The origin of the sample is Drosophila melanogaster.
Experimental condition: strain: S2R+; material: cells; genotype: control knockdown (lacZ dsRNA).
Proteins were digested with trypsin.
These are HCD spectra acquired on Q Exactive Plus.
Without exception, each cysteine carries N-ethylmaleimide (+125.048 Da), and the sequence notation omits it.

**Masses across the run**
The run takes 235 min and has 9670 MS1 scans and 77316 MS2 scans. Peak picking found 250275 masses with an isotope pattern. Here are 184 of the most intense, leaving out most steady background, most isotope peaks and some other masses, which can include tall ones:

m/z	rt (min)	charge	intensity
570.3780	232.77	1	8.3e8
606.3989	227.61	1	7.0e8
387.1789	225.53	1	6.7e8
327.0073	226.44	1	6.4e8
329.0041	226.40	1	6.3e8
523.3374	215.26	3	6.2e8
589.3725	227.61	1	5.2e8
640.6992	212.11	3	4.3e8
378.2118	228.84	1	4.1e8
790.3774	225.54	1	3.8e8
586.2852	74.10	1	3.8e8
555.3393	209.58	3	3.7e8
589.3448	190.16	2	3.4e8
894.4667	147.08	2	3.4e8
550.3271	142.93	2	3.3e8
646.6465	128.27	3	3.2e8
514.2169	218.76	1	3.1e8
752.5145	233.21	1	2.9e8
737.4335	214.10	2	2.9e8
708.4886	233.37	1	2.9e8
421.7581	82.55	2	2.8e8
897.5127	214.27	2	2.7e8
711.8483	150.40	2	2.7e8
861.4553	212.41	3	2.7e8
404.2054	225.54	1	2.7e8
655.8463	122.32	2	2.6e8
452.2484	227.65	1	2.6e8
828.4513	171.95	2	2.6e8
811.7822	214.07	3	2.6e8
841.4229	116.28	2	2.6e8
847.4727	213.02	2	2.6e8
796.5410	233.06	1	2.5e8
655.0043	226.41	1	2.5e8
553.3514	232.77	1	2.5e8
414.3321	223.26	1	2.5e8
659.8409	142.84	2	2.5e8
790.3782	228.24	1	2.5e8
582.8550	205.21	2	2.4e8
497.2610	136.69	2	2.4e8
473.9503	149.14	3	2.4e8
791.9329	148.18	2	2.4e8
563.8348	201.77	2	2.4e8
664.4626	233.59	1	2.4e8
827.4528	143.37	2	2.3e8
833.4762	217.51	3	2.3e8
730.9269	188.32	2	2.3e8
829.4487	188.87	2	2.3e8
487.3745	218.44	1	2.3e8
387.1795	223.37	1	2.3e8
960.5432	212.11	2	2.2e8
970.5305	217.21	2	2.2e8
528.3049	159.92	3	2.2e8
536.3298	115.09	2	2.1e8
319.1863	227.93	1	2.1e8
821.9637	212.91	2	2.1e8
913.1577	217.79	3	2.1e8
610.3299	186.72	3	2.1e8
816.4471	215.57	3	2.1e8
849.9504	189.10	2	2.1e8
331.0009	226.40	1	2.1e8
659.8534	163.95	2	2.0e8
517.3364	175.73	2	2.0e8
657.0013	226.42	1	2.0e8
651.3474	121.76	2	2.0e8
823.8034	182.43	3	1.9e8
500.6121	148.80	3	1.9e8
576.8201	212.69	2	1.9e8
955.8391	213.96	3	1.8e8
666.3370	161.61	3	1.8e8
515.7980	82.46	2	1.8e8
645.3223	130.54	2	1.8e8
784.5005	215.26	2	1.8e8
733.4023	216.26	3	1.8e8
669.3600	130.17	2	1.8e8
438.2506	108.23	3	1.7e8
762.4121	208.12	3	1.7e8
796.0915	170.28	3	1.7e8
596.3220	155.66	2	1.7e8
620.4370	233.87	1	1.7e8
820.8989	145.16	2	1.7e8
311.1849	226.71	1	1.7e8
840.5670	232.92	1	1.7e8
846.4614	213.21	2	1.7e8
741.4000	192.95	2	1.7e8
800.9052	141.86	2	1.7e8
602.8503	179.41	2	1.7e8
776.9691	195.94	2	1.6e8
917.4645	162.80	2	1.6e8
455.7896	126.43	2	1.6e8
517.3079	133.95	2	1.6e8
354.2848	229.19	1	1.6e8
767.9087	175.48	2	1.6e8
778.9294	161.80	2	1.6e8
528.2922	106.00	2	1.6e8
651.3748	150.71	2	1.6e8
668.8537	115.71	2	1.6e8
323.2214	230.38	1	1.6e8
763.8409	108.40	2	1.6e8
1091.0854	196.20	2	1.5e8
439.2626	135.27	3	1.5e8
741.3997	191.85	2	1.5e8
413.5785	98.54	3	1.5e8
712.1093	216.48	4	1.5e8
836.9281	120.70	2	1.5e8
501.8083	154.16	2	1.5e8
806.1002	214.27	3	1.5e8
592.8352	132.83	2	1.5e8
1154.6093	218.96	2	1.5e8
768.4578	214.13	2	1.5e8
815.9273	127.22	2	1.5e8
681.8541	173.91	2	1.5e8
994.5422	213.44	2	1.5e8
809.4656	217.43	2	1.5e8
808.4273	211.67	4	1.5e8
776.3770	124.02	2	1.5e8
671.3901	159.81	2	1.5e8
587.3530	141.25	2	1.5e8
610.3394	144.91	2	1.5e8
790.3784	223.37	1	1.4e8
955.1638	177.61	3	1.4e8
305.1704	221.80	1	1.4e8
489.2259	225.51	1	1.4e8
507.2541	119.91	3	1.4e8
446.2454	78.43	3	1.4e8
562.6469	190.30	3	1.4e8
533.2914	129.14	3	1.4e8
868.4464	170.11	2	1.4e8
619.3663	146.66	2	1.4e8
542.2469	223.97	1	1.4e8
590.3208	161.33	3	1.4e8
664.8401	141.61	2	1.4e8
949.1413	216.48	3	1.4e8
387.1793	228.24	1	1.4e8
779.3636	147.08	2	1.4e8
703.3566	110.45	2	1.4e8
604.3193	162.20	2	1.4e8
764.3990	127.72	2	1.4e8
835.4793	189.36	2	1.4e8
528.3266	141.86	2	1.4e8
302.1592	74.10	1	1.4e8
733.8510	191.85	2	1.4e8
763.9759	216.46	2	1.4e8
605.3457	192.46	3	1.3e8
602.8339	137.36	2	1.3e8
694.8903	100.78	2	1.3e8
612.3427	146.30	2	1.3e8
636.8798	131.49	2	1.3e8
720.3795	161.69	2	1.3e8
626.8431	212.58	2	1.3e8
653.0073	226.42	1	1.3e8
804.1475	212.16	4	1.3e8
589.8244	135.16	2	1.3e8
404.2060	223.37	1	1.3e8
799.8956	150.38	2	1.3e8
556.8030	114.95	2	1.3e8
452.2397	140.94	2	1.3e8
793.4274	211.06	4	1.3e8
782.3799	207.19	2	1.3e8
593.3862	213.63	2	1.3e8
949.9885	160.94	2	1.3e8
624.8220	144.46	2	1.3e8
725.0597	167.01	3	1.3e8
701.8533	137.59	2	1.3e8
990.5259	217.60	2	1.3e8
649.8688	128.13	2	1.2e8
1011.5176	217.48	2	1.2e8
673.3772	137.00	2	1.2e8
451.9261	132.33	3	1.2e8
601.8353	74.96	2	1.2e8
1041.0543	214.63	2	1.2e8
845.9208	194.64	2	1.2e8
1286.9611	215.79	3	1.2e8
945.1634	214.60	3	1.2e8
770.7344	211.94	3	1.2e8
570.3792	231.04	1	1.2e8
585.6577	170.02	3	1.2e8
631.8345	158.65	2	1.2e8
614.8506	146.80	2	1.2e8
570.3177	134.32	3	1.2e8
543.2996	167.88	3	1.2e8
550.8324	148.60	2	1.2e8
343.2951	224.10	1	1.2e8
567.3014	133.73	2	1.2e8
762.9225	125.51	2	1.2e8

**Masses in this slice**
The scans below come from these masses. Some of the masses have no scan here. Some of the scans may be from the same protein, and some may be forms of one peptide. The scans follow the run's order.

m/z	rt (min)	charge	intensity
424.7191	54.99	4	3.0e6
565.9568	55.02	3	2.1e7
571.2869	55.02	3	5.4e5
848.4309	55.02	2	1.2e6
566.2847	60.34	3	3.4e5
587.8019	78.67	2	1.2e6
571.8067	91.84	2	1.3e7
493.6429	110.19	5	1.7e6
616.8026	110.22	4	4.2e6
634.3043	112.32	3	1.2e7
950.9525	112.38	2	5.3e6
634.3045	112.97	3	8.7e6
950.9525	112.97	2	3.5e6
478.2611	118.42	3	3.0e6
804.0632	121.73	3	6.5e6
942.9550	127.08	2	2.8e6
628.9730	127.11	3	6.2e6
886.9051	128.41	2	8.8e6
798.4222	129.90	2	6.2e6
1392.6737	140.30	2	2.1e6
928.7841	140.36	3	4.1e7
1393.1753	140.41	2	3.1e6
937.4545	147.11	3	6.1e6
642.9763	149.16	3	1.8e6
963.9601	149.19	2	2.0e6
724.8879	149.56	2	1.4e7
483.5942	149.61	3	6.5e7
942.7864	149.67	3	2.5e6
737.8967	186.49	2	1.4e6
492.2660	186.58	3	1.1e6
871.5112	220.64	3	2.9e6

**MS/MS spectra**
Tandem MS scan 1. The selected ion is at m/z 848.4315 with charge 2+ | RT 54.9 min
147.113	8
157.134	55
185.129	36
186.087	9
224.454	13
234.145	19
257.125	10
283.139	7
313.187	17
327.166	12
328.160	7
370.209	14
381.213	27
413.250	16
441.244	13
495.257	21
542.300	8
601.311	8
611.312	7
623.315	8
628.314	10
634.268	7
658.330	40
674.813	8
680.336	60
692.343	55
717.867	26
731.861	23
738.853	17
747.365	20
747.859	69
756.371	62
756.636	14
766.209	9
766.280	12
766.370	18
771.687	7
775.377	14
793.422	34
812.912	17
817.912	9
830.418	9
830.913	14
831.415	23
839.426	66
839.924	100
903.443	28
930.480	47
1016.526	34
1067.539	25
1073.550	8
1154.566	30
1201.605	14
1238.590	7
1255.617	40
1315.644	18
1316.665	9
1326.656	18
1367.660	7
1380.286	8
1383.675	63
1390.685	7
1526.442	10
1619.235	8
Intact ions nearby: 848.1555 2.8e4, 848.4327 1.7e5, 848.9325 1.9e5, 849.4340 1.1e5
Fragment assignments:
y_1	147.113
y_2	234.145
y_3	381.213
y_4	495.257
y_5	623.315
y_6	680.336
y_7	793.422
y_8	930.480
y_9	1067.539
y_10	1154.566
y_11	1255.617
y_11++	628.314
y_12	1326.656
y_13	1383.675
y_13++	692.343
y_14++	756.371
y_15++	812.912
b_2	185.129
b_3	313.187
b_4	370.209
b_5	441.244
b_9	903.443
b_10	1016.526
b_11	1073.550
b_12	1201.605
b_12++	601.311
b_13	1315.644
b_13++	658.330
b_14++	731.861
b_15++	775.377
y_11-NH3	1238.590
y_14-H2O++	747.365
y_14-NH3++	747.859
b_7-H2O	611.312
a_2	157.134
a_5	413.250
precursor-H2O++	839.426
precursor-NH3++	839.924
int(QG)	186.087
int(QGA)	257.125
Peptide: AIQGATSHHLGQNFSK
Reliability: 99%
Alternative assignments: none
From: Bifunctional glutamate/proline--tRNA ligase (GluProRS, P28668)

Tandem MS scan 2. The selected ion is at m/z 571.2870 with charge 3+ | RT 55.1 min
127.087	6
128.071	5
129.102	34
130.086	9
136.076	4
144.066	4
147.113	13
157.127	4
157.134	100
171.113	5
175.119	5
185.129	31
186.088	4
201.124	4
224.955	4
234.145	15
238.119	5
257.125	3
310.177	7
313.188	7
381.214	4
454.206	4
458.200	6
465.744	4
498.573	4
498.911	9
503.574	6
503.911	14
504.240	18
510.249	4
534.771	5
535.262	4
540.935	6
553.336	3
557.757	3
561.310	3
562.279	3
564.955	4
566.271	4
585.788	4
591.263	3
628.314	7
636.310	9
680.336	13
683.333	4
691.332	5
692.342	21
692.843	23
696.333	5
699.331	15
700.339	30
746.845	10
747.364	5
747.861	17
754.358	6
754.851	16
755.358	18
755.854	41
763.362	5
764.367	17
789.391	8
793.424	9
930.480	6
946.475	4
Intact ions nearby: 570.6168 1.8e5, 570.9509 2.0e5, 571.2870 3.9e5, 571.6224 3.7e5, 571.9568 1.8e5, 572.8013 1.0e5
Relative to scan 1, this peptide measures about 15.99 Da heavier. Shared peaks include that scan's b_2, b_3, y_1, y_2, y_3, y_6, y_7 and y_8. Moved by the same mass, divided by the ion's charge: scan 1's y_11++ to 636.310, y_13++ to 700.339, y_14++ to 764.367.
Fragment assignments:
y_1	147.113
y_2	234.145
y_3	381.214
y_6	680.336
y_7	793.424
y_8	930.480
y_8++	465.744
y_10++	585.788
y_11++	636.310
y_13++	700.339
y_14++	764.367
b_2	185.129
b_3	313.188
y_1-H2O	129.102
y_1-NH3	130.086
y_13-H2O++	691.332
y_14-H2O++	755.358
y_14-NH3++	755.854
a_2	157.134
int(LG)	171.113
int(QG)	186.088
int(QGA)	257.125
Peptide: AIQGATSH(+15.99)HLGQNFSK
Reliability: 65%
Alternative assignments: AIQGATSHH(+15.99)LGQNFSK, probability 5%
These differ only in where the modification sits.
From: Bifunctional glutamate/proline--tRNA ligase (GluProRS, P28668), if the peptide is right

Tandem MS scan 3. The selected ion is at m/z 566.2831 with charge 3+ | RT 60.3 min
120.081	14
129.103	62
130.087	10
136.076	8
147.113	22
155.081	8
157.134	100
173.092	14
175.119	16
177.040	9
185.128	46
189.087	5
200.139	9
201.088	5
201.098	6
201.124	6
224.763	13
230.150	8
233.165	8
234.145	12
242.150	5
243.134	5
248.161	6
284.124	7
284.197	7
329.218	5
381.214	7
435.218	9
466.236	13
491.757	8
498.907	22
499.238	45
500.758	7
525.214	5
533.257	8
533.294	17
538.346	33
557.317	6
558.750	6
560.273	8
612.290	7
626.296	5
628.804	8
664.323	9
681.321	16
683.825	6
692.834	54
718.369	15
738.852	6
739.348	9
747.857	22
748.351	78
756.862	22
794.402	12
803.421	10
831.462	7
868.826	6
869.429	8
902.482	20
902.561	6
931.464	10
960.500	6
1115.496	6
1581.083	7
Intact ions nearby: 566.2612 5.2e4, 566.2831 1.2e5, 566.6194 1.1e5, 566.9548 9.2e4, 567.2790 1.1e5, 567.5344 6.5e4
Compared with scan 1, this peptide measures about 0.98 Da heavier. The peaks in common include scan 1's b_2, y_1, y_2 and y_3. Shifted by that mass, divided by the ion's charge: scan 1's y_6 to 681.321, y_7 to 794.402, y_8 to 931.464, y_11++ to 628.804, y_13++ to 692.834.
Fragment assignments:
y_1	147.113
y_2	234.145
y_3	381.214
y_6	681.321
y_7	794.402
y_8	931.464
y_8++	466.236
y_11++	628.804
y_12++	664.323
y_13++	692.834
y_14++	756.862
b_2	185.128
y_1-H2O	129.103
y_1-NH3	130.087
y_13-H2O++	683.825
y_14-H2O++	747.857
y_14-NH3++	748.351
a_2	157.134
int(AT-H2O)	155.081
int(AT)	173.092
int(TS)	189.087
int(IQ)	242.150
immonium F	120.081
Peptide: AIQGATSHHLGQN(+0.98)FSK
Reliability: 55%
Alternative assignments: AIQGATSHHLGQ(+0.98)NFSK, probability 45%
These differ only in where the modification sits.
From: Bifunctional glutamate/proline--tRNA ligase (GluProRS, P28668)

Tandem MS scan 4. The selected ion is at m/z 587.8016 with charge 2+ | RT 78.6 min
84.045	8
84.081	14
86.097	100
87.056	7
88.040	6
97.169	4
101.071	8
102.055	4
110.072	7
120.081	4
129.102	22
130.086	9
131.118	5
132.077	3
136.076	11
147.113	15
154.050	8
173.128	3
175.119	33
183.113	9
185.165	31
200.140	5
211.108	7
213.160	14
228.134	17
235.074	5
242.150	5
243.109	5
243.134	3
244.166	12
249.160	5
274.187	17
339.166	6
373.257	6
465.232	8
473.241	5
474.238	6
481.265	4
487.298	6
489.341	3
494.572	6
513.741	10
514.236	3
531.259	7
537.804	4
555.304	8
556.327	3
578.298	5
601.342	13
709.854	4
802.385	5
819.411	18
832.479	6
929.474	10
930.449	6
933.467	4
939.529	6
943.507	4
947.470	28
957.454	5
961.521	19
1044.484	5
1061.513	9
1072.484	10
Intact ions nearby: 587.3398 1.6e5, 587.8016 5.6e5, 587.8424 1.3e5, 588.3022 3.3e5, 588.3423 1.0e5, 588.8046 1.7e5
Fragment assignments:
y_1	175.119
y_2	274.187
y_3	373.257
y_4	487.298
y_5	601.342
y_6	819.411
y_7	947.470
y_7++	474.238
y_8	1061.513
y_8++	531.259
b_2	228.134
y_6-NH3	802.385
y_7-NH3	930.449
y_8-NH3	1044.484
b_2-NH3	211.108
b_3-NH3	339.166
a_2	200.140
int(NQ)	243.109
immonium Q-NH3	84.045
immonium L/I	86.097
immonium N	87.056
immonium Q	101.071
Peptide: LNQW(+31.99)NNVVR
Reliability: 90%
Alternative assignments: none
From: Bifunctional glutamate/proline--tRNA ligase (GluProRS, P28668)

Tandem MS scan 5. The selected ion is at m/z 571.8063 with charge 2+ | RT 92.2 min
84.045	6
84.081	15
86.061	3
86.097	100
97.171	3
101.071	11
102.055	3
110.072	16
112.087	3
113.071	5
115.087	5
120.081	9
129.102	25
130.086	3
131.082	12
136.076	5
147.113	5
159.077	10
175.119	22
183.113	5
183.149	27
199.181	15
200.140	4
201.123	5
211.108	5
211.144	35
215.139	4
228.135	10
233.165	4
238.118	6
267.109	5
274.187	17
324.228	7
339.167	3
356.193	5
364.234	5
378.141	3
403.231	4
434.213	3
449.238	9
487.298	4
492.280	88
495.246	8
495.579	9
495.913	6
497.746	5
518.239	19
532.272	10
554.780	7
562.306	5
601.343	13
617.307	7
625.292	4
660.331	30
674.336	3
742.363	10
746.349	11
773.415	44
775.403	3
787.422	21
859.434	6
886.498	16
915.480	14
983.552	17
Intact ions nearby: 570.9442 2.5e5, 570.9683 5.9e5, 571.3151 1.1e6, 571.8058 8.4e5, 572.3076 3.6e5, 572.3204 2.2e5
Against scan 4, this peptide measures about 31.99 Da lighter. Shared peaks include that scan's b_2, y_1, y_2, y_4 and y_5. Shifted by that mass: that scan's y_6 to 787.422, y_7 to 915.480.
Fragment assignments:
y_1	175.119
y_2	274.187
y_4	487.298
y_5	601.343
y_6	787.422
y_7	915.480
b_2	228.135
b_3	356.193
b_2-NH3	211.108
b_3-NH3	339.167
a_2	200.140
immonium Q-NH3	84.045
immonium L/I	86.097
immonium Q	101.071
immonium R-NH3	112.087
Peptide: LNQWNNVVR
Reliability: 99%
Alternative assignments: none
From: Bifunctional glutamate/proline--tRNA ligase (GluProRS, P28668)

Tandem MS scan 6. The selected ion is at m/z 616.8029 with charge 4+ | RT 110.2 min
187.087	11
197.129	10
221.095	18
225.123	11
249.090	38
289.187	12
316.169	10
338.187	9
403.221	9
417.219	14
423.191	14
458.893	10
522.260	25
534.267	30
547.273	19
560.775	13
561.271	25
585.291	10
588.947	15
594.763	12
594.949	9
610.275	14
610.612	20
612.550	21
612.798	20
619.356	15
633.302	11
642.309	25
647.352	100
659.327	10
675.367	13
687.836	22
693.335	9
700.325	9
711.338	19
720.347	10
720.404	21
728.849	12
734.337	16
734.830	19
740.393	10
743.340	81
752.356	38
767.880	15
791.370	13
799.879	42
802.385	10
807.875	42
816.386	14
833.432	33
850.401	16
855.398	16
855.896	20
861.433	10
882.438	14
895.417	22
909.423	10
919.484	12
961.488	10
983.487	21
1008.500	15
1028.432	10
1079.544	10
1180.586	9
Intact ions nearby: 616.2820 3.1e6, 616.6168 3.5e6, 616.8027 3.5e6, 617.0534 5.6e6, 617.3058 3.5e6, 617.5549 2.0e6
Fragment assignments:
y_3	289.187
y_5	547.273
y_6	675.367
y_6++	338.187
y_8	861.433
y_9	1008.500
y_10	1079.544
y_11	1180.586
y_12++	659.327
y_13++	687.836
y_13+++	458.893
y_14++	752.356
y_15++	816.386
y_16++	909.423
b_4	534.267
b_5	647.352
b_6	833.432
b_6++	417.219
b_7	961.488
b_11++	693.335
b_12++	728.849
b_13++	802.385
b_15++	895.417
y_15-NH3++	807.875
a_5	619.356
precursor-NH3++++	612.550
precursor-NH3++++ isotope	612.798
Peptide: TREFLWQEGHTAFADKEEAAK
Reliability: 99%
Alternative assignments: none
From: Bifunctional glutamate/proline--tRNA ligase (GluProRS, P28668)

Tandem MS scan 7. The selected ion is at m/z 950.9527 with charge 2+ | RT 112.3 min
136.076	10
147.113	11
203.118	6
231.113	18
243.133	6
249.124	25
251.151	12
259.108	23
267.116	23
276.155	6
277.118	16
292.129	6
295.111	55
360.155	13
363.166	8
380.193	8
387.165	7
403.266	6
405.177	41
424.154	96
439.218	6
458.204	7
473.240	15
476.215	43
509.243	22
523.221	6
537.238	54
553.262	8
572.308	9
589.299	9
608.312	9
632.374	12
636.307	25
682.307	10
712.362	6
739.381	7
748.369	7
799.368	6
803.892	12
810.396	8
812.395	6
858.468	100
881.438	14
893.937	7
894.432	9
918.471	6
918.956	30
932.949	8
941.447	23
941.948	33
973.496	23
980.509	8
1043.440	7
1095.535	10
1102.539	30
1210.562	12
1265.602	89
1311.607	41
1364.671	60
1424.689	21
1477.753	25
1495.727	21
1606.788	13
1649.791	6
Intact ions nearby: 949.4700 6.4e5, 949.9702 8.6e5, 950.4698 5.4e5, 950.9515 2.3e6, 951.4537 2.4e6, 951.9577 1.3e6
Fragment assignments:
y_1	147.113
y_3	403.266
y_5	632.374
y_7	858.468
y_8	973.496
y_9	1102.539
y_10	1265.602
y_11	1364.671
y_12	1477.753
y_12++	739.381
y_13	1606.788
b_2	295.111
b_3	424.154
b_4	537.238
b_5	636.307
b_6	799.368
b_8	1043.440
b_2-CH4SO	231.113
b_3-CH4SO	360.155
b_4-CH4SO	473.240
b_5-CH4SO	572.308
a_2	267.116
a_4	509.243
a_5	608.312
precursor-CH4SO++	918.956
precursor-H2O++	941.948
int(EI)	243.133
int(FE-CO)	249.124
int(FE-H2O)	259.108
int(FE)	277.118
int(PETQQK)	712.362
immonium Y	136.076
Peptide: M(+15.99)FEIVYEDPETQQKK
Reliability: 99%
Alternative assignments: none
From: Bifunctional glutamate/proline--tRNA ligase (GluProRS, P28668)

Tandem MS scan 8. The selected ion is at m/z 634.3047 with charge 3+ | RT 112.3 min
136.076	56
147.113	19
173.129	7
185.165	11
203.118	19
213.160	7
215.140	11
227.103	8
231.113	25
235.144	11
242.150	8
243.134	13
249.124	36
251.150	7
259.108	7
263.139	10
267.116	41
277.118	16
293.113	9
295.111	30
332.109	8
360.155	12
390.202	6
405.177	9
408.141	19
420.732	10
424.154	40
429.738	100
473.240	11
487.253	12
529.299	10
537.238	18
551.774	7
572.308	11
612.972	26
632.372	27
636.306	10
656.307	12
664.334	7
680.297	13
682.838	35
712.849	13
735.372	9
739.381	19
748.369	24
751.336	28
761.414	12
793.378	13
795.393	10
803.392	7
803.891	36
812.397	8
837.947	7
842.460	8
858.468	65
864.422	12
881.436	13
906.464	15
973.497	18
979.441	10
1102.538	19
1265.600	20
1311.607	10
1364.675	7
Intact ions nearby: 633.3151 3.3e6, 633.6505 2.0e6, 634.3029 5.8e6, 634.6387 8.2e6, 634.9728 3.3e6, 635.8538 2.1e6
The same neutral mass as scan 7, at another charge and at about the same time. Recurring here: scan 7's y_1, y_5, y_7, y_8, y_9, y_10, y_11 and y_12++.
Fragment assignments:
y_1	147.113
y_5	632.372
y_6	761.414
y_7	858.468
y_7++	429.738
y_8	973.497
y_8++	487.253
y_9	1102.538
y_9++	551.774
y_10	1265.600
y_11	1364.675
y_11++	682.838
y_12++	739.381
b_2	295.111
b_3	424.154
b_4	537.238
b_5	636.306
y_7-H2O++	420.732
y_13-NH3++	795.393
b_2-CH4SO	231.113
b_3-CH4SO	360.155
b_4-CH4SO	473.240
b_5-CH4SO	572.308
b_6-CH4SO	735.372
b_8-CH4SO	979.441
a_2	267.116
precursor-CH4SO+++	612.972
int(IV-CO)	185.165
int(IV)	213.160
int(EI-CO)	215.140
int(PE)	227.103
int(VY-CO)	235.144
int(EI)	243.134
int(FE-CO)	249.124
int(FE-H2O)	259.108
int(VY)	263.139
int(FE)	277.118
int(YE)	293.113
int(FEI)	390.202
int(YED)	408.141
immonium Y	136.076
Peptide: M(+15.99)FEIVYEDPETQQKK
Reliability: 99%
Alternative assignments: none
From: Bifunctional glutamate/proline--tRNA ligase (GluProRS, P28668)
Likely interfering peptide: LHEANDALQLEM(+15.99)EQLK/3 at m/z 633.32, with b_2 251.150, y_5 664.334, b_6 680.297, b_7 751.336, y_6 793.378, b_8 864.422, y_7 906.464

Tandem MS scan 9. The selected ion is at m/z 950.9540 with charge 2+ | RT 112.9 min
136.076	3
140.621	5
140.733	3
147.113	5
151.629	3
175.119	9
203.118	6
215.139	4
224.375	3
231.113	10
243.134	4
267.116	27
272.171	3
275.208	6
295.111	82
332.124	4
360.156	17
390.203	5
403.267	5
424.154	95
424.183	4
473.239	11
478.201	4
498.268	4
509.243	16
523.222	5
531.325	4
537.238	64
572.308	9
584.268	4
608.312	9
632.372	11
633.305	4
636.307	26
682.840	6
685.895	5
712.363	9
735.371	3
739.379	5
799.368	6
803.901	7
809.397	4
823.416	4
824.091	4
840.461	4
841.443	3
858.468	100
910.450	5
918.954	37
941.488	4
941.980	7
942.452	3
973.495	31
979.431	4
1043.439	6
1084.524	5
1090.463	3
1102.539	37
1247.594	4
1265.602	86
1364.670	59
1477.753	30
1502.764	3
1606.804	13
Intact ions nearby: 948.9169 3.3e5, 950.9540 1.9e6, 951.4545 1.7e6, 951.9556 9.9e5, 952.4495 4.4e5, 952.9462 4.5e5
Same neutral mass as scan 8, in a different charge state. Shared peaks include scan 8's y_5, y_7, y_8, y_9, y_10, y_11, y_11++ and y_12++.
Fragment assignments:
y_1	147.113
y_2	275.208
y_3	403.267
y_4	531.325
y_5	632.372
y_7	858.468
y_8	973.495
y_9	1102.539
y_10	1265.602
y_10++	633.305
y_11	1364.670
y_11++	682.840
y_12	1477.753
y_12++	739.379
y_13	1606.804
y_13++	803.901
b_2	295.111
b_3	424.154
b_4	537.238
b_5	636.307
b_6	799.368
b_8	1043.439
y_7-H2O	840.461
y_7-NH3	841.443
y_9-H2O	1084.524
y_10-H2O	1247.594
b_2-CH4SO	231.113
b_3-CH4SO	360.156
b_4-CH4SO	473.239
b_5-CH4SO	572.308
b_6-CH4SO	735.371
a_2	267.116
a_4	509.243
a_5	608.312
precursor-CH4SO++	918.954
int(EI-CO)	215.139
int(EI)	243.134
int(FEI)	390.203
int(PETQQ)	584.268
int(PETQQK)	712.363
immonium Y	136.076
Peptide: M(+15.99)FEIVYEDPETQQKK
Reliability: 99%
Alternative assignments: none
From: Bifunctional glutamate/proline--tRNA ligase (GluProRS, P28668)

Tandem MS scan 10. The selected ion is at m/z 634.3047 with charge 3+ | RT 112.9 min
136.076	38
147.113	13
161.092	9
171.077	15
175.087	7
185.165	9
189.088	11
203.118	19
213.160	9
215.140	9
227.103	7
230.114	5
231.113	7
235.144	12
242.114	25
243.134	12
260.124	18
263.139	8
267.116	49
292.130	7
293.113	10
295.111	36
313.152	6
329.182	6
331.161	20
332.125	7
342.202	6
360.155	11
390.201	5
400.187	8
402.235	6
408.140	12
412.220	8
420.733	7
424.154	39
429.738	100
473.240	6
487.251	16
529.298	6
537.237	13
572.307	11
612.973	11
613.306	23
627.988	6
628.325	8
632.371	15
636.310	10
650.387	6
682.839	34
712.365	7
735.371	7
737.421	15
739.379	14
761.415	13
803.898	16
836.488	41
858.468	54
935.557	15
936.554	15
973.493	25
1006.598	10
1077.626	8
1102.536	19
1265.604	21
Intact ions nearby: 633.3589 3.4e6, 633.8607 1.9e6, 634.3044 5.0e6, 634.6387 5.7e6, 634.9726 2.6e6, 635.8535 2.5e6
The same precursor as scan 8. The peaks in common include scan 8's y_7, y_7++, y_8, y_8++, y_9, y_10, y_11++ and y_12++.
Fragment assignments:
y_1	147.113
y_5	632.371
y_6	761.415
y_7	858.468
y_7++	429.738
y_8	973.493
y_8++	487.251
y_9	1102.536
y_10	1265.604
y_11++	682.839
y_12++	739.379
y_13++	803.898
b_2	295.111
b_3	424.154
b_4	537.237
b_5	636.310
y_7-H2O++	420.733
b_2-CH4SO	231.113
b_3-CH4SO	360.155
b_4-CH4SO	473.240
b_5-CH4SO	572.307
b_6-CH4SO	735.371
a_2	267.116
precursor-CH4SO+++	612.973
int(IV-CO)	185.165
int(IV)	213.160
int(EI-CO)	215.140
int(PE)	227.103
int(TQ)	230.114
int(VY-CO)	235.144
int(EI)	243.134
int(VY)	263.139
int(YE)	293.113
int(EIV)	342.202
int(FEI)	390.201
int(YED)	408.140
int(PETQQK)	712.365
immonium Y	136.076
Peptide: M(+15.99)FEIVYEDPETQQKK
Reliability: 99%
Alternative assignments: none
From: Bifunctional glutamate/proline--tRNA ligase (GluProRS, P28668)
Likely interfering peptide: TSAAVVSYQLVK/2 at m/z 633.36, with b_2 189.088, b_3 260.124, b_4 331.161, b_6 529.298, y_5 650.387, y_6 737.421, y_7 836.488, y_8 935.557, y_9 1006.598, y_10 1077.626

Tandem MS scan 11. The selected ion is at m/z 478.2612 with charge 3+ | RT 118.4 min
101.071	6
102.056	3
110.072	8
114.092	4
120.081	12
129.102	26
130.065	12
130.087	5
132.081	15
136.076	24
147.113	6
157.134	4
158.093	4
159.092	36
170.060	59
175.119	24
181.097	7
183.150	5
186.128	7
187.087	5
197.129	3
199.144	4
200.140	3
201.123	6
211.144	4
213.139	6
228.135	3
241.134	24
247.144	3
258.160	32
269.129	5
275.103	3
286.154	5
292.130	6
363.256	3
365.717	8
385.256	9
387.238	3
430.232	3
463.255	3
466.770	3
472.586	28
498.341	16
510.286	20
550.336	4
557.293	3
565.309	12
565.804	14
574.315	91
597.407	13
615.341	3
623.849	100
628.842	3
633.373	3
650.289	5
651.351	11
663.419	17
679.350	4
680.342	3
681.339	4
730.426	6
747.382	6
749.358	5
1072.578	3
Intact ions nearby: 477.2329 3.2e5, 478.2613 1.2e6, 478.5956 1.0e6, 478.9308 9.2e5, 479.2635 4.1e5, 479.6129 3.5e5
Fragment assignments:
y_1	175.119
y_3	385.256
y_4	498.341
y_7++	466.770
y_8++	510.286
y_9++	574.315
y_10++	623.849
b_2	286.154
y_1-NH3	158.093
y_9-H2O++	565.309
y_9-NH3++	565.804
y_10-NH3++	615.341
a_2	258.160
precursor-NH3+++	472.586
int(LP-CO)	183.150
int(VQ-CO)	200.140
int(LP)	211.144
int(VQ)	228.135
immonium Q	101.071
immonium Y	136.076
immonium W	159.092
Peptide: WVQSYRDLPIR
Reliability: 99%
Alternative assignments: none
From: Bifunctional glutamate/proline--tRNA ligase (GluProRS, P28668)

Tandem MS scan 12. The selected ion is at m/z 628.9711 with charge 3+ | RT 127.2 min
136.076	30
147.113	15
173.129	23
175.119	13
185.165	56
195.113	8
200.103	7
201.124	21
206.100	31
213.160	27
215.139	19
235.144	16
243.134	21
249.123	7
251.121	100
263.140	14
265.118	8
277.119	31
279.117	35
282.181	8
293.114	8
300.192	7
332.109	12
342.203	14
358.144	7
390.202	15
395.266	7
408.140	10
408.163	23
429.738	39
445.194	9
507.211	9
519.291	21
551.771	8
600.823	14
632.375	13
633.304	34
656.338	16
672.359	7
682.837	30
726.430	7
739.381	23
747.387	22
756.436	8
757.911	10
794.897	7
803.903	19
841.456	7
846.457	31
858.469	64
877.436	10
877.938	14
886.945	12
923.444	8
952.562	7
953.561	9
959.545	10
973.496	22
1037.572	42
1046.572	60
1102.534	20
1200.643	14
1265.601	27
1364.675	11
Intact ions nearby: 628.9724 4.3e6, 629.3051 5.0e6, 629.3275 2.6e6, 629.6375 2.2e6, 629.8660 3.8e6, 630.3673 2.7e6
Against scan 7, this peptide measures about 16.00 Da lighter. Shared peaks include scan 7's y_1, y_5, y_7, y_8, y_9, y_10, y_11 and y_12++. Shifted by that mass: scan 7's b_2 to 279.117, b_3 to 408.163.
Fragment assignments:
y_1	147.113
y_5	632.375
y_7	858.469
y_7++	429.738
y_8	973.496
y_9	1102.534
y_9++	551.771
y_10	1265.601
y_10++	633.304
y_11	1364.675
y_11++	682.837
y_12++	739.381
y_13++	803.903
y_14++	877.436
b_2	279.117
b_3	408.163
y_13-H2O++	794.897
a_2	251.121
int(IV-CO)	185.165
int(IV)	213.160
int(EI-CO)	215.139
int(VY-CO)	235.144
int(EI)	243.134
int(FE-CO)	249.123
int(VY)	263.140
int(YE-CO)	265.118
int(FE)	277.119
int(YE)	293.114
int(EIV)	342.203
int(FEI)	390.202
int(YED)	408.140
int(VYED)	507.211
immonium Y	136.076
y_14++ isotope	877.938
Peptide: MFEIVYEDPETQQKK
Reliability: 99%
Alternative assignments: none
From: Bifunctional glutamate/proline--tRNA ligase (GluProRS, P28668)
Likely interfering peptide: ISEDIQYPVDHTSIIR/3 at m/z 629.33, with y_1 175.119, b_2 201.124, b_4 445.194, y_6 726.430, y_7 841.456, y_9 1037.572, y_10 1200.643

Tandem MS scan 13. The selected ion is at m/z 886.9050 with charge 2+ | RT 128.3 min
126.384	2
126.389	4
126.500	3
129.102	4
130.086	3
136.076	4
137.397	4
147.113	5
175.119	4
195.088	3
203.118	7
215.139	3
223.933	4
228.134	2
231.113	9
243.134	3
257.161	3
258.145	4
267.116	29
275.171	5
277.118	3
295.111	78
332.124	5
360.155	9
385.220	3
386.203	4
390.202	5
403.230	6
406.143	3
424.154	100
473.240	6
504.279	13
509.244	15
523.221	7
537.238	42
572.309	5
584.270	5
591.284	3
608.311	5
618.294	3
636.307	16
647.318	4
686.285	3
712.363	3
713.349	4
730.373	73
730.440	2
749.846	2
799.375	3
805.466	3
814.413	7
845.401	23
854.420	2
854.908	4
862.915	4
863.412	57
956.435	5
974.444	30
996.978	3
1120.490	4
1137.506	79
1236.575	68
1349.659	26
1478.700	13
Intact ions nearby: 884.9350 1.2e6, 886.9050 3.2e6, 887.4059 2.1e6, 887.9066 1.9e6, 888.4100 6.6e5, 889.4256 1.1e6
Compared with scan 7, the neutral mass is about 128.10 Da lighter. Recurring here: that scan's b_2, b_3, b_4, b_5, b_6 and y_1. Shifted by that mass: scan 7's y_3 to 275.171 (y_2 here), y_5 to 504.279 (y_4 here), y_7 to 730.373 (y_6 here), y_8 to 845.401 (y_7 here), y_9 to 974.444 (y_8 here).
Fragment assignments:
y_1	147.113
y_2	275.171
y_3	403.230
y_4	504.279
y_6	730.373
y_7	845.401
y_8	974.444
y_9	1137.506
y_10	1236.575
y_11	1349.659
y_12	1478.700
b_2	295.111
b_3	424.154
b_4	537.238
b_5	636.307
b_6	799.375
y_1-H2O	129.102
y_1-NH3	130.086
y_2-H2O	257.161
y_2-NH3	258.145
y_3-H2O	385.220
y_3-NH3	386.203
y_6-H2O	712.363
y_6-NH3	713.349
y_8-H2O	956.435
b_2-CH4SO	231.113
b_3-CH4SO	360.155
b_3-H2O	406.143
b_4-CH4SO	473.240
b_5-CH4SO	572.309
b_5-H2O	618.294
a_2	267.116
a_4	509.244
a_5	608.311
precursor-CH4SO++	854.908
int(EI-CO)	215.139
int(EI)	243.134
int(FE)	277.118
int(FEI)	390.202
int(PETQQ)	584.270
immonium Y	136.076
Peptide: M(+15.99)FEIVYEDPETQQK
Reliability: 99%
Alternative assignments: none
From: Bifunctional glutamate/proline--tRNA ligase (GluProRS, P28668)

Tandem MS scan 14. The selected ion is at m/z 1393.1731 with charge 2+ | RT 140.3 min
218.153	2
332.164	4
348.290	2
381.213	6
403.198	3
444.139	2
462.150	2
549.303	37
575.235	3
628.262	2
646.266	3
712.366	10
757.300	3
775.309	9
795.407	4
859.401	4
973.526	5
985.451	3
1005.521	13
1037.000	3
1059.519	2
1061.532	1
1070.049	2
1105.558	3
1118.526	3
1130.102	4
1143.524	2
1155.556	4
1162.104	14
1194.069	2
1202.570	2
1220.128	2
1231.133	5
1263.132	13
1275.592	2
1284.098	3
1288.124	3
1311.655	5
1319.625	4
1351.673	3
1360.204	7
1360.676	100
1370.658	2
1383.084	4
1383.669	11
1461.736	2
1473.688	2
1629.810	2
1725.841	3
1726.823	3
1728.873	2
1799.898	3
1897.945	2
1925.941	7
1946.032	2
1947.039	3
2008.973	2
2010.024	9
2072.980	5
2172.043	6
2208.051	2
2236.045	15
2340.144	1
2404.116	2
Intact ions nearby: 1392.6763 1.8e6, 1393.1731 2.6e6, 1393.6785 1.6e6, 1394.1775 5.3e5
Fragment assignments:
y_2	218.153
y_3	381.213
y_5	549.303
y_6	712.366
y_7	859.401
y_9	1059.519
y_11	1275.592
y_13	1473.688
y_14	1629.810
y_15	1728.873
y_16	1799.898
y_18	2010.024
y_18++	1005.521
y_19++	1070.049
y_20++	1105.558
y_21++	1162.104
y_23++	1263.132
b_5	462.150
b_6	575.235
b_7	646.266
b_8	775.309
b_10	985.451
b_12	1155.556
b_13	1311.655
b_17	1725.841
b_19	1925.941
b_20	2072.980
b_20++	1037.000
b_21	2236.045
b_21++	1118.526
b_23	2404.116
b_23++	1202.570
b_24++	1284.098
b_25++	1319.625
y_7-CH4SO	795.407
y_18-CH4SO	1946.032
y_18-CH4SO++	973.526
y_19-NH3++	1061.532
y_21-CH4SO++	1130.102
y_23-CH4SO++	1231.133
b_5-H2O	444.139
b_7-H2O	628.262
b_8-H2O	757.300
b_20-CH4SO	2008.973
b_21-CH4SO	2172.043
b_23-CH4SO	2340.144
b_23-NH3++	1194.069
a_19	1897.945
a_21	2208.051
precursor-CH4SO++	1360.676
precursor-H2O++	1383.669
int(PAYA)	403.198
y_18-CH4SO isotope	1947.039
Peptide: SGDSDLAEPIAVRPTSETVM(+15.99)YPAYAK via the M+1 peak
Reliability: 99%
Alternative assignments: none
From: Bifunctional glutamate/proline--tRNA ligase (GluProRS, P28668)

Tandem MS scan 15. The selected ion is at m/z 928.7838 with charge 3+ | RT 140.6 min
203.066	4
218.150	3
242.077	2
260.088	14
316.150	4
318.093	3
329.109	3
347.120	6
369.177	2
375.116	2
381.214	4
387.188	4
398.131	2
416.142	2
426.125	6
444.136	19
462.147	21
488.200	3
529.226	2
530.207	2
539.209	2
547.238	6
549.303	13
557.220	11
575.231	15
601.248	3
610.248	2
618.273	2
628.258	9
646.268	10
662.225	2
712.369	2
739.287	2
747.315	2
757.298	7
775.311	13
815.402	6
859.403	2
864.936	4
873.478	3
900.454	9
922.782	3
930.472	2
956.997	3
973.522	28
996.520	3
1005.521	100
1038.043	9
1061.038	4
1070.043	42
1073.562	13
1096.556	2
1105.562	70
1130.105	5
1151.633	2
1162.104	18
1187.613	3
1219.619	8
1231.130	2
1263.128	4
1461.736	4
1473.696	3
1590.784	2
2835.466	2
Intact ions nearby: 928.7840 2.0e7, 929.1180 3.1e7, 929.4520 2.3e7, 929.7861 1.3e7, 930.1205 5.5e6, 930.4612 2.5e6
Fragment assignments:
y_2	218.150
y_3	381.214
y_5	549.303
y_6	712.369
y_7	859.403
y_13	1473.696
y_14++	815.402
y_15++	864.936
y_16++	900.454
y_17++	956.997
y_18++	1005.521
y_19++	1070.043
y_20++	1105.562
y_21++	1162.104
y_22++	1219.619
y_23++	1263.128
b_3	260.088
b_4	347.120
b_5	462.147
b_6	575.231
b_7	646.268
b_8	775.311
y_18-CH4SO++	973.522
y_18-H2O++	996.520
y_19-CH4SO++	1038.043
y_19-H2O++	1061.038
y_20-CH4SO++	1073.562
y_20-H2O++	1096.556
y_21-CH4SO++	1130.105
y_22-CH4SO++	1187.613
y_23-CH4SO++	1231.130
b_3-H2O	242.077
b_4-H2O	329.109
b_5-H2O	444.136
b_6-H2O	557.220
b_7-H2O	628.258
b_8-H2O	757.298
a_6	547.238
a_7	618.273
a_8	747.315
precursor-H2O+++	922.782
int(DS)	203.066
int(SDL)	316.150
int(DSD)	318.093
int(GDSD)	375.116
int(SDLA)	387.188
Peptide: SGDSDLAEPIAVRPTSETVM(+15.99)YPAYAK
Reliability: 99%
Alternative assignments: none
From: Bifunctional glutamate/proline--tRNA ligase (GluProRS, P28668)

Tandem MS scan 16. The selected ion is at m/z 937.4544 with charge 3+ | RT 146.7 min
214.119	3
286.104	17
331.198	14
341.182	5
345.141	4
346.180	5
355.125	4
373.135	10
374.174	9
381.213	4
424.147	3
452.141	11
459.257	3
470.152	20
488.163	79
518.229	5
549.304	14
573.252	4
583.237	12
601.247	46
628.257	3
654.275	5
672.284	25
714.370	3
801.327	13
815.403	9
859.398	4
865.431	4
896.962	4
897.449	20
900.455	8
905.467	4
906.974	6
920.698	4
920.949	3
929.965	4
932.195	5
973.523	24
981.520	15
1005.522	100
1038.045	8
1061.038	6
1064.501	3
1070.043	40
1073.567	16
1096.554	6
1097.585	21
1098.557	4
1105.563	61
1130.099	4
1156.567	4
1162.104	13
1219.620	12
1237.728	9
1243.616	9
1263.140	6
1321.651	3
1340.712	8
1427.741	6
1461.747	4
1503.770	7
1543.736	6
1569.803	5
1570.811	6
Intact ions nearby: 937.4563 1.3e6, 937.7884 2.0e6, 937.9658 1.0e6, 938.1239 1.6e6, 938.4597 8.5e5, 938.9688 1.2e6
Fragment assignments:
y_3	381.213
y_5	549.304
y_7	859.398
y_14++	815.403
y_16++	900.455
y_18++	1005.522
y_19++	1070.043
y_20++	1105.563
y_21++	1162.104
y_22++	1219.620
y_23++	1263.140
b_3	286.104
b_4	373.135
b_5	488.163
b_6	601.247
b_7	672.284
b_8	801.327
y_18-CH4SO++	973.523
y_19-CH4SO++	1038.045
y_19-H2O++	1061.038
y_20-CH4SO++	1073.567
y_20-H2O++	1096.554
y_21-CH4SO++	1130.099
b_4-H2O	355.125
b_5-H2O	470.152
b_6-H2O	583.237
b_7-H2O	654.275
a_4	345.141
a_6	573.252
Peptide: (+26.02)-SGDSDLAEPIAVRPTSETVM(+15.99)YPAYAK
Reliability: 40%
Alternative assignments: none
From: Bifunctional glutamate/proline--tRNA ligase (GluProRS, P28668), if the peptide is right

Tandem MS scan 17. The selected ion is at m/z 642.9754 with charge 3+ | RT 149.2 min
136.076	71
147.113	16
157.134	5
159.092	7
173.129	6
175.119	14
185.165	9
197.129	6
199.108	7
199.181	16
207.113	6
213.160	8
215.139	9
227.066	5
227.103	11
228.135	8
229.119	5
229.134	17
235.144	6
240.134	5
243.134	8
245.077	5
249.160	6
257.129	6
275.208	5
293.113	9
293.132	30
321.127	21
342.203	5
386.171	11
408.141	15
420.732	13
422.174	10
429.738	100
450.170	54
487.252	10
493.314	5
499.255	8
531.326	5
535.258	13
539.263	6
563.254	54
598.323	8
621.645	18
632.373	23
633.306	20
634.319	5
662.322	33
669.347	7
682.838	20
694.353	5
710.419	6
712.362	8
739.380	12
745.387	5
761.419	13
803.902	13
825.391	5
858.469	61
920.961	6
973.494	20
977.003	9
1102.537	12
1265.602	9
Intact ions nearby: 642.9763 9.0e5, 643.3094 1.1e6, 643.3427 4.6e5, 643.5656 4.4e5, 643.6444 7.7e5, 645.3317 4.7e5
Compared with scan 12, the neutral mass is about 42.01 Da heavier. Recurring here: that scan's y_7++, y_8, y_9, y_10, y_10++, y_11++, y_12++ and y_13++. Moved by the same mass: that scan's b_2 to 321.127, b_3 to 450.170.
Fragment assignments:
y_1	147.113
y_2	275.208
y_4	531.326
y_5	632.373
y_6	761.419
y_7	858.469
y_7++	429.738
y_8	973.494
y_8++	487.252
y_9	1102.537
y_10	1265.602
y_10++	633.306
y_11++	682.838
y_12++	739.380
y_13++	803.902
b_2	321.127
b_3	450.170
b_4	563.254
b_5	662.322
b_6	825.391
y_7-H2O++	420.732
a_2	293.132
a_3	422.174
a_4	535.258
int(IV-CO)	185.165
int(PE-CO)	199.108
int(IV)	213.160
int(EI-CO)	215.139
int(ED-H2O)	227.066
int(PE)	227.103
int(EI)	243.134
int(ED)	245.077
int(YE)	293.113
int(EIV)	342.203
int(YED)	408.141
int(PETQQK)	712.362
immonium Y	136.076
Peptide: (+42.01)-MFEIVYEDPETQQKK
Reliability: 90%
Alternative assignments: none
From: Bifunctional glutamate/proline--tRNA ligase (GluProRS, P28668)

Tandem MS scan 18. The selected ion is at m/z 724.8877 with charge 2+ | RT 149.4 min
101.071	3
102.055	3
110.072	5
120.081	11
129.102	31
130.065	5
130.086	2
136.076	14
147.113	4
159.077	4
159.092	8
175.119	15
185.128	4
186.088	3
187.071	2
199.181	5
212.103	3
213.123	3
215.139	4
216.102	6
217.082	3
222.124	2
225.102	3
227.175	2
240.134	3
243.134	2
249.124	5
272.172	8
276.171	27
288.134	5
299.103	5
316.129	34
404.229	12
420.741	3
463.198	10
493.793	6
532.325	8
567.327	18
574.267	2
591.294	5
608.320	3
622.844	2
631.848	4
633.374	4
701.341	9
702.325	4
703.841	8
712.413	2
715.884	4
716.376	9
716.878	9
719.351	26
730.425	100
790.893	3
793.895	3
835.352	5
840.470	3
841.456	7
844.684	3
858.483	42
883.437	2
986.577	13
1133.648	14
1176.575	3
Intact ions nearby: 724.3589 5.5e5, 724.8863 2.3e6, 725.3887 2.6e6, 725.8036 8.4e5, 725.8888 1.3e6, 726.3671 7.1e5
Fragment assignments:
y_1	175.119
y_4	532.325
y_5	633.374
y_6	730.425
y_7	858.483
y_8	986.577
y_8++	493.793
y_9	1133.648
y_9++	567.327
y_10++	631.848
b_2	316.129
b_3	463.198
b_4	591.294
b_5	719.351
y_6-H2O	712.413
y_7-H2O	840.470
y_7-NH3	841.456
y_7-H2O++	420.741
y_10-H2O++	622.844
b_4-NH3	574.267
b_5-H2O	701.341
b_5-NH3	702.325
a_2	288.134
precursor-H2O++	715.884
precursor-NH3++	716.376
int(FK)	276.171
int(FKQ)	404.229
immonium Q	101.071
immonium E	102.055
immonium F	120.081
immonium W	159.092
precursor-NH3++ isotope	716.878
Peptide: WEFKQPTPFLR
Reliability: 99%
Alternative assignments: none
From: Bifunctional glutamate/proline--tRNA ligase (GluProRS, P28668)

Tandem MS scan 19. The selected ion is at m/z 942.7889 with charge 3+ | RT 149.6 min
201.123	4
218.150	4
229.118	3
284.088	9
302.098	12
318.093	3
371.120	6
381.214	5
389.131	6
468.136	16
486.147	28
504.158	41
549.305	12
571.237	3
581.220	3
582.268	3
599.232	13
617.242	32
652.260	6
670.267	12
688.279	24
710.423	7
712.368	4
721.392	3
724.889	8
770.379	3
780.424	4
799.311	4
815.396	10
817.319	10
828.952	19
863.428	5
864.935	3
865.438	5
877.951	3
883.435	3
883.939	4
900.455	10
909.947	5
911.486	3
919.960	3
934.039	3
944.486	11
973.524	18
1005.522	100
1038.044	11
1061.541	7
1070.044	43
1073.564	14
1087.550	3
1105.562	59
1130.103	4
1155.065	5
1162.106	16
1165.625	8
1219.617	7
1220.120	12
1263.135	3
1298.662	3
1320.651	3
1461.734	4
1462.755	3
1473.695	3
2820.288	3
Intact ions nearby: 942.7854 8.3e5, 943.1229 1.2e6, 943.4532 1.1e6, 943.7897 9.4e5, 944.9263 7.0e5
Against scan 15, the neutral mass is about 42.02 Da heavier. Shared peaks include scan 15's y_15++, y_16++, y_18++, y_19++, y_20++, y_21++, y_22++ and y_23++. Moved by the same mass: that scan's b_3 to 302.098, b_4 to 389.131, b_5 to 504.158, b_6 to 617.242, b_7 to 688.279.
Fragment assignments:
y_2	218.150
y_3	381.214
y_5	549.305
y_6	712.368
y_13	1473.695
y_14++	815.396
y_15++	864.935
y_16++	900.455
y_18++	1005.522
y_19++	1070.044
y_20++	1105.562
y_21++	1162.106
y_22++	1219.617
y_23++	1263.135
y_24++	1320.651
b_3	302.098
b_4	389.131
b_5	504.158
b_6	617.242
b_7	688.279
b_8	817.319
y_2-NH3	201.123
y_18-CH4SO++	973.524
y_19-CH4SO++	1038.044
y_20-CH4SO++	1073.564
y_21-CH4SO++	1130.103
b_3-H2O	284.088
b_4-H2O	371.120
b_5-H2O	486.147
b_6-H2O	599.232
b_7-H2O	670.267
b_8-H2O	799.311
int(DL)	229.118
int(DSD)	318.093
y_15++ isotope	865.438
y_22++ isotope	1220.120
Peptide: (+42.01)-SGDSDLAEPIAVRPTSETVM(+15.99)YPAYAK
Reliability: 85%
Alternative assignments: none
From: Bifunctional glutamate/proline--tRNA ligase (GluProRS, P28668)

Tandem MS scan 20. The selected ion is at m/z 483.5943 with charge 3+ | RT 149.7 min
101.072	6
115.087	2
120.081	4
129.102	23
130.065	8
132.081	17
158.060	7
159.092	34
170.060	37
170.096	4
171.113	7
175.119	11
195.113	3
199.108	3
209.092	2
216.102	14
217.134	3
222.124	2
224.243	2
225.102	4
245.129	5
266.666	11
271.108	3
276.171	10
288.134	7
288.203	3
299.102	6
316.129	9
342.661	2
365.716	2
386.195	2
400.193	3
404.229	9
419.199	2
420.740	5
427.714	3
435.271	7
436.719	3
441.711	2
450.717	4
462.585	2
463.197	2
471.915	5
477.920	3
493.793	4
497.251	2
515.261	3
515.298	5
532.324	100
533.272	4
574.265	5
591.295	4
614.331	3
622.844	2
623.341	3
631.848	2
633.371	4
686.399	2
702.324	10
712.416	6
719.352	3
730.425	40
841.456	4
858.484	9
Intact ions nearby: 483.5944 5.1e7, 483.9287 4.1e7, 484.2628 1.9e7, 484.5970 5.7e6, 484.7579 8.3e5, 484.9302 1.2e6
The same neutral mass as scan 18, at another charge and at about the same time. Recurring here: scan 18's b_5, y_1, y_4, y_5, y_6, y_7, y_8++ and y_10++.
Fragment assignments:
y_1	175.119
y_2	288.203
y_3	435.271
y_4	532.324
y_4++	266.666
y_5	633.371
y_6	730.425
y_6++	365.716
y_7	858.484
y_8++	493.793
y_10++	631.848
b_2	316.129
b_3	463.197
b_4	591.295
b_5	719.352
y_4-NH3	515.298
y_6-H2O	712.416
y_7-NH3	841.456
y_7-H2O++	420.740
y_10-H2O++	622.844
y_10-NH3++	623.341
b_4-NH3	574.265
b_5-NH3	702.324
b_6-NH3++	400.193
b_7-NH3++	450.717
a_2	288.134
precursor-NH3+++	477.920
int(PT-CO)	171.113
int(PT)	199.108
int(PF-CO)	217.134
int(PF)	245.129
int(FK)	276.171
int(FKQ)	404.229
int(EFKQ)	533.272
immonium Q	101.072
immonium F	120.081
immonium W	159.092
Peptide: WEFKQPTPFLR
Reliability: 99%
Alternative assignments: none
From: Bifunctional glutamate/proline--tRNA ligase (GluProRS, P28668)

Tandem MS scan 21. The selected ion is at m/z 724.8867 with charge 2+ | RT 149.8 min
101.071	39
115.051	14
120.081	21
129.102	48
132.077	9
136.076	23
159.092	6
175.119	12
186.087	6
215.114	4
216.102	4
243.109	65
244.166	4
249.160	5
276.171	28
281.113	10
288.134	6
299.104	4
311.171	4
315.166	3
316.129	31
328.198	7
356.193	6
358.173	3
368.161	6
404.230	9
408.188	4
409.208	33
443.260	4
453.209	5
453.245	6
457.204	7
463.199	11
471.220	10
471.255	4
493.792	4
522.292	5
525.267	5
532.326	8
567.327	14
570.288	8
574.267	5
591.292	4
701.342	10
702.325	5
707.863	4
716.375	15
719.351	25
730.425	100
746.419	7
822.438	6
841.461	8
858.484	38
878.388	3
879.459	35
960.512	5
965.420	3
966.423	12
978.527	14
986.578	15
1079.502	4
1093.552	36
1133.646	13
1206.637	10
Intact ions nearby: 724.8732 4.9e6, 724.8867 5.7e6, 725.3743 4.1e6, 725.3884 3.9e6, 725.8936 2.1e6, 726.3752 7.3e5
Same precursor as scan 18 and at about the same time. Shared peaks include scan 18's y_1, y_4, y_6, y_7, y_8, y_8++, y_9 and y_9++.
Fragment assignments:
y_1	175.119
y_4	532.326
y_6	730.425
y_7	858.484
y_8	986.578
y_8++	493.792
y_9	1133.646
y_9++	567.327
b_2	316.129
b_3	463.199
b_4	591.292
b_5	719.351
y_7-NH3	841.461
b_4-NH3	574.267
b_5-H2O	701.342
b_5-NH3	702.325
a_2	288.134
precursor-NH3++	716.375
int(FKQ)	404.230
immonium Q	101.071
immonium F	120.081
immonium W	159.092
Peptide: WEFKQPTPFLR
Reliability: 99%
Alternative assignments: none
From: Bifunctional glutamate/proline--tRNA ligase (GluProRS, P28668)
Likely interfering peptide: GGQIDVGVNSIKFD/2 at m/z 724.87, with b_2 115.051, b_3 243.109, y_2 281.113, b_4 356.193, y_3 409.208, b_5 471.220, y_4 522.292, b_6 570.288, y_7 822.438, y_8 879.459, y_9 978.527, y_10 1093.552, y_11 1206.637

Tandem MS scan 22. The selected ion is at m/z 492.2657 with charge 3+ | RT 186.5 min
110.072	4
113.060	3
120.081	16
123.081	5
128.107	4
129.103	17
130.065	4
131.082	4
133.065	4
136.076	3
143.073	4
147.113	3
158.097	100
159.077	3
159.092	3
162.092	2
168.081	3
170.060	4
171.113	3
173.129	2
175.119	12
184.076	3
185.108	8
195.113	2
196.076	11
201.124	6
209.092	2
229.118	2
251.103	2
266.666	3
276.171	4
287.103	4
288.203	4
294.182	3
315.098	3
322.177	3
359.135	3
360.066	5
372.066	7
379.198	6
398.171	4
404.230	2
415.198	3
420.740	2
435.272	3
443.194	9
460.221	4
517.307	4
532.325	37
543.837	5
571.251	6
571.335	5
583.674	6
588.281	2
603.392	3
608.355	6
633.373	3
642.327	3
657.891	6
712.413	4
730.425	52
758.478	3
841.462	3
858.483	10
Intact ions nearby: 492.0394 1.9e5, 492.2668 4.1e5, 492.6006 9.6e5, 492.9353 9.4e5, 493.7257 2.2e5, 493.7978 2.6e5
Compared with scan 20, this peptide measures about 26.01 Da heavier. Recurring here: that scan's y_1, y_2, y_3, y_4, y_4++, y_5, y_6 and y_7.
Fragment assignments:
y_1	175.119
y_2	288.203
y_3	435.272
y_4	532.325
y_4++	266.666
y_5	633.373
y_6	730.425
y_7	858.483
y_6-H2O	712.413
y_7-NH3	841.462
y_7-H2O++	420.740
b_10-NH3++	642.327
a_1	185.108
int(FKQ)	404.230
immonium F	120.081
immonium W	159.092
Peptide: (+26.02)-WEFKQPTPFLR
Reliability: 85%
Alternative assignments: none
From: Bifunctional glutamate/proline--tRNA ligase (GluProRS, P28668)

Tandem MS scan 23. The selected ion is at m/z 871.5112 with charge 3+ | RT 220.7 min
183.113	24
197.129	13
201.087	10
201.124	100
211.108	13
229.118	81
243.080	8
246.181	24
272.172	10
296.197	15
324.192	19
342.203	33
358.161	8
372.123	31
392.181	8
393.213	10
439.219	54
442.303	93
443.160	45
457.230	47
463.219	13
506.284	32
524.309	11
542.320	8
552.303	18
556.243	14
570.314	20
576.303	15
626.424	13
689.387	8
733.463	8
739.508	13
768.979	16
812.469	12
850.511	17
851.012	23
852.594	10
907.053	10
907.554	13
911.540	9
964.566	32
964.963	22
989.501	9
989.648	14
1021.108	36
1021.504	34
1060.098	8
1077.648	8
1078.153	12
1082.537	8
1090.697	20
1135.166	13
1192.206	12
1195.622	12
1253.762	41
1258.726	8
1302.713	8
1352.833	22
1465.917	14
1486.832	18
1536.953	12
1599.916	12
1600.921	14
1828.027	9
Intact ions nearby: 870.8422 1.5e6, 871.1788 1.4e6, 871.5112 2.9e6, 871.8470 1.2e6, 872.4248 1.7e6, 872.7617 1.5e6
Fragment assignments:
y_2	246.181
y_4	442.303
y_6	626.424
y_7	739.508
y_8	852.594
y_9	989.648
y_10	1090.697
y_11	1253.762
y_12	1352.833
y_13	1465.917
y_13++	733.463
y_14	1536.953
y_14++	768.979
y_15++	850.511
y_16++	907.053
y_17++	964.566
y_18++	1021.108
y_19++	1077.648
y_20++	1135.166
b_2	229.118
b_3	342.203
b_4	457.230
b_5	570.314
b_2-H2O	211.108
b_3-H2O	324.192
b_4-H2O	439.219
b_5-H2O	552.303
a_2	201.124
a_5	542.320
int(PV)	197.129
int(PVV)	296.197
int(DLY)	392.181
int(DLYA)	463.219
y_15++ isotope	851.012
y_16++ isotope	907.554
y_19++ isotope	1078.153
Peptide: EVLDILDLYALVYTHLLAIPVVK via the M+2 peak
Reliability: 99%
Alternative assignments: none
From: Bifunctional glutamate/proline--tRNA ligase (GluProRS, P28668)

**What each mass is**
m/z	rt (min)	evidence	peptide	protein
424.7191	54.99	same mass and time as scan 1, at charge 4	AIQGATSHHLGQNFSK	GluProRS
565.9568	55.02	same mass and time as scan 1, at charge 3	AIQGATSHHLGQNFSK	GluProRS
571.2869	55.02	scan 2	AIQGATSH(+15.99)HLGQNFSK (uncertain)	GluProRS, if the peptide is right
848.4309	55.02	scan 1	AIQGATSHHLGQNFSK	GluProRS
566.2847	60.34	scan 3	AIQGATSHHLGQN(+0.98)FSK (site uncertain)	GluProRS
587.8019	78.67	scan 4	LNQW(+31.99)NNVVR	GluProRS
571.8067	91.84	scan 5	LNQWNNVVR	GluProRS
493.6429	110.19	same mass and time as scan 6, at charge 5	TREFLWQEGHTAFADKEEAAK	GluProRS
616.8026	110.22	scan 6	TREFLWQEGHTAFADKEEAAK	GluProRS
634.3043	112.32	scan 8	M(+15.99)FEIVYEDPETQQKK	GluProRS
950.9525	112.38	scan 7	M(+15.99)FEIVYEDPETQQKK	GluProRS
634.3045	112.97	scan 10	M(+15.99)FEIVYEDPETQQKK	GluProRS
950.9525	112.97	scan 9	M(+15.99)FEIVYEDPETQQKK	GluProRS
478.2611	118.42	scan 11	WVQSYRDLPIR	GluProRS
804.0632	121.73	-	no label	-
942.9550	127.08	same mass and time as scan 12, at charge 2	MFEIVYEDPETQQKK	GluProRS
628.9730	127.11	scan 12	MFEIVYEDPETQQKK	GluProRS
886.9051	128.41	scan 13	M(+15.99)FEIVYEDPETQQK	GluProRS
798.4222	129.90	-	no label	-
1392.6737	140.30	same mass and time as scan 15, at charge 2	SGDSDLAEPIAVRPTSETVM(+15.99)YPAYAK	GluProRS
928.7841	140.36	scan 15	SGDSDLAEPIAVRPTSETVM(+15.99)YPAYAK	GluProRS
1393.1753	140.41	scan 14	SGDSDLAEPIAVRPTSETVM(+15.99)YPAYAK via the M+1 peak	GluProRS
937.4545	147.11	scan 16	(+26.02)-SGDSDLAEPIAVRPTSETVM(+15.99)YPAYAK (only a guess)	GluProRS, if the peptide is right
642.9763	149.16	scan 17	(+42.01)-MFEIVYEDPETQQKK	GluProRS
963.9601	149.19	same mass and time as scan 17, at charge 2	(+42.01)-MFEIVYEDPETQQKK	GluProRS
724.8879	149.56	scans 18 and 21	WEFKQPTPFLR	GluProRS
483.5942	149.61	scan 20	WEFKQPTPFLR	GluProRS
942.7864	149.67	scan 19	(+42.01)-SGDSDLAEPIAVRPTSETVM(+15.99)YPAYAK	GluProRS
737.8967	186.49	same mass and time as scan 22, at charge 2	(+26.02)-WEFKQPTPFLR	GluProRS
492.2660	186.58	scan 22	(+26.02)-WEFKQPTPFLR	GluProRS
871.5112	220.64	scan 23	EVLDILDLYALVYTHLLAIPVVK via the M+2 peak	GluProRS

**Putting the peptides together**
- Scans 1, 3, 4, 5, 6, 7, 8, 9, 10, 11, 12, 13, 14, 15, 17, 18, 19, 20, 21, 22 and 23: 9 peptides of Bifunctional glutamate/proline--tRNA ligase (GluProRS, P28668). These scans cover residues 1308-1408 and 1436-1466 of its 1714 residues. Scans 2 and 16 may belong here too.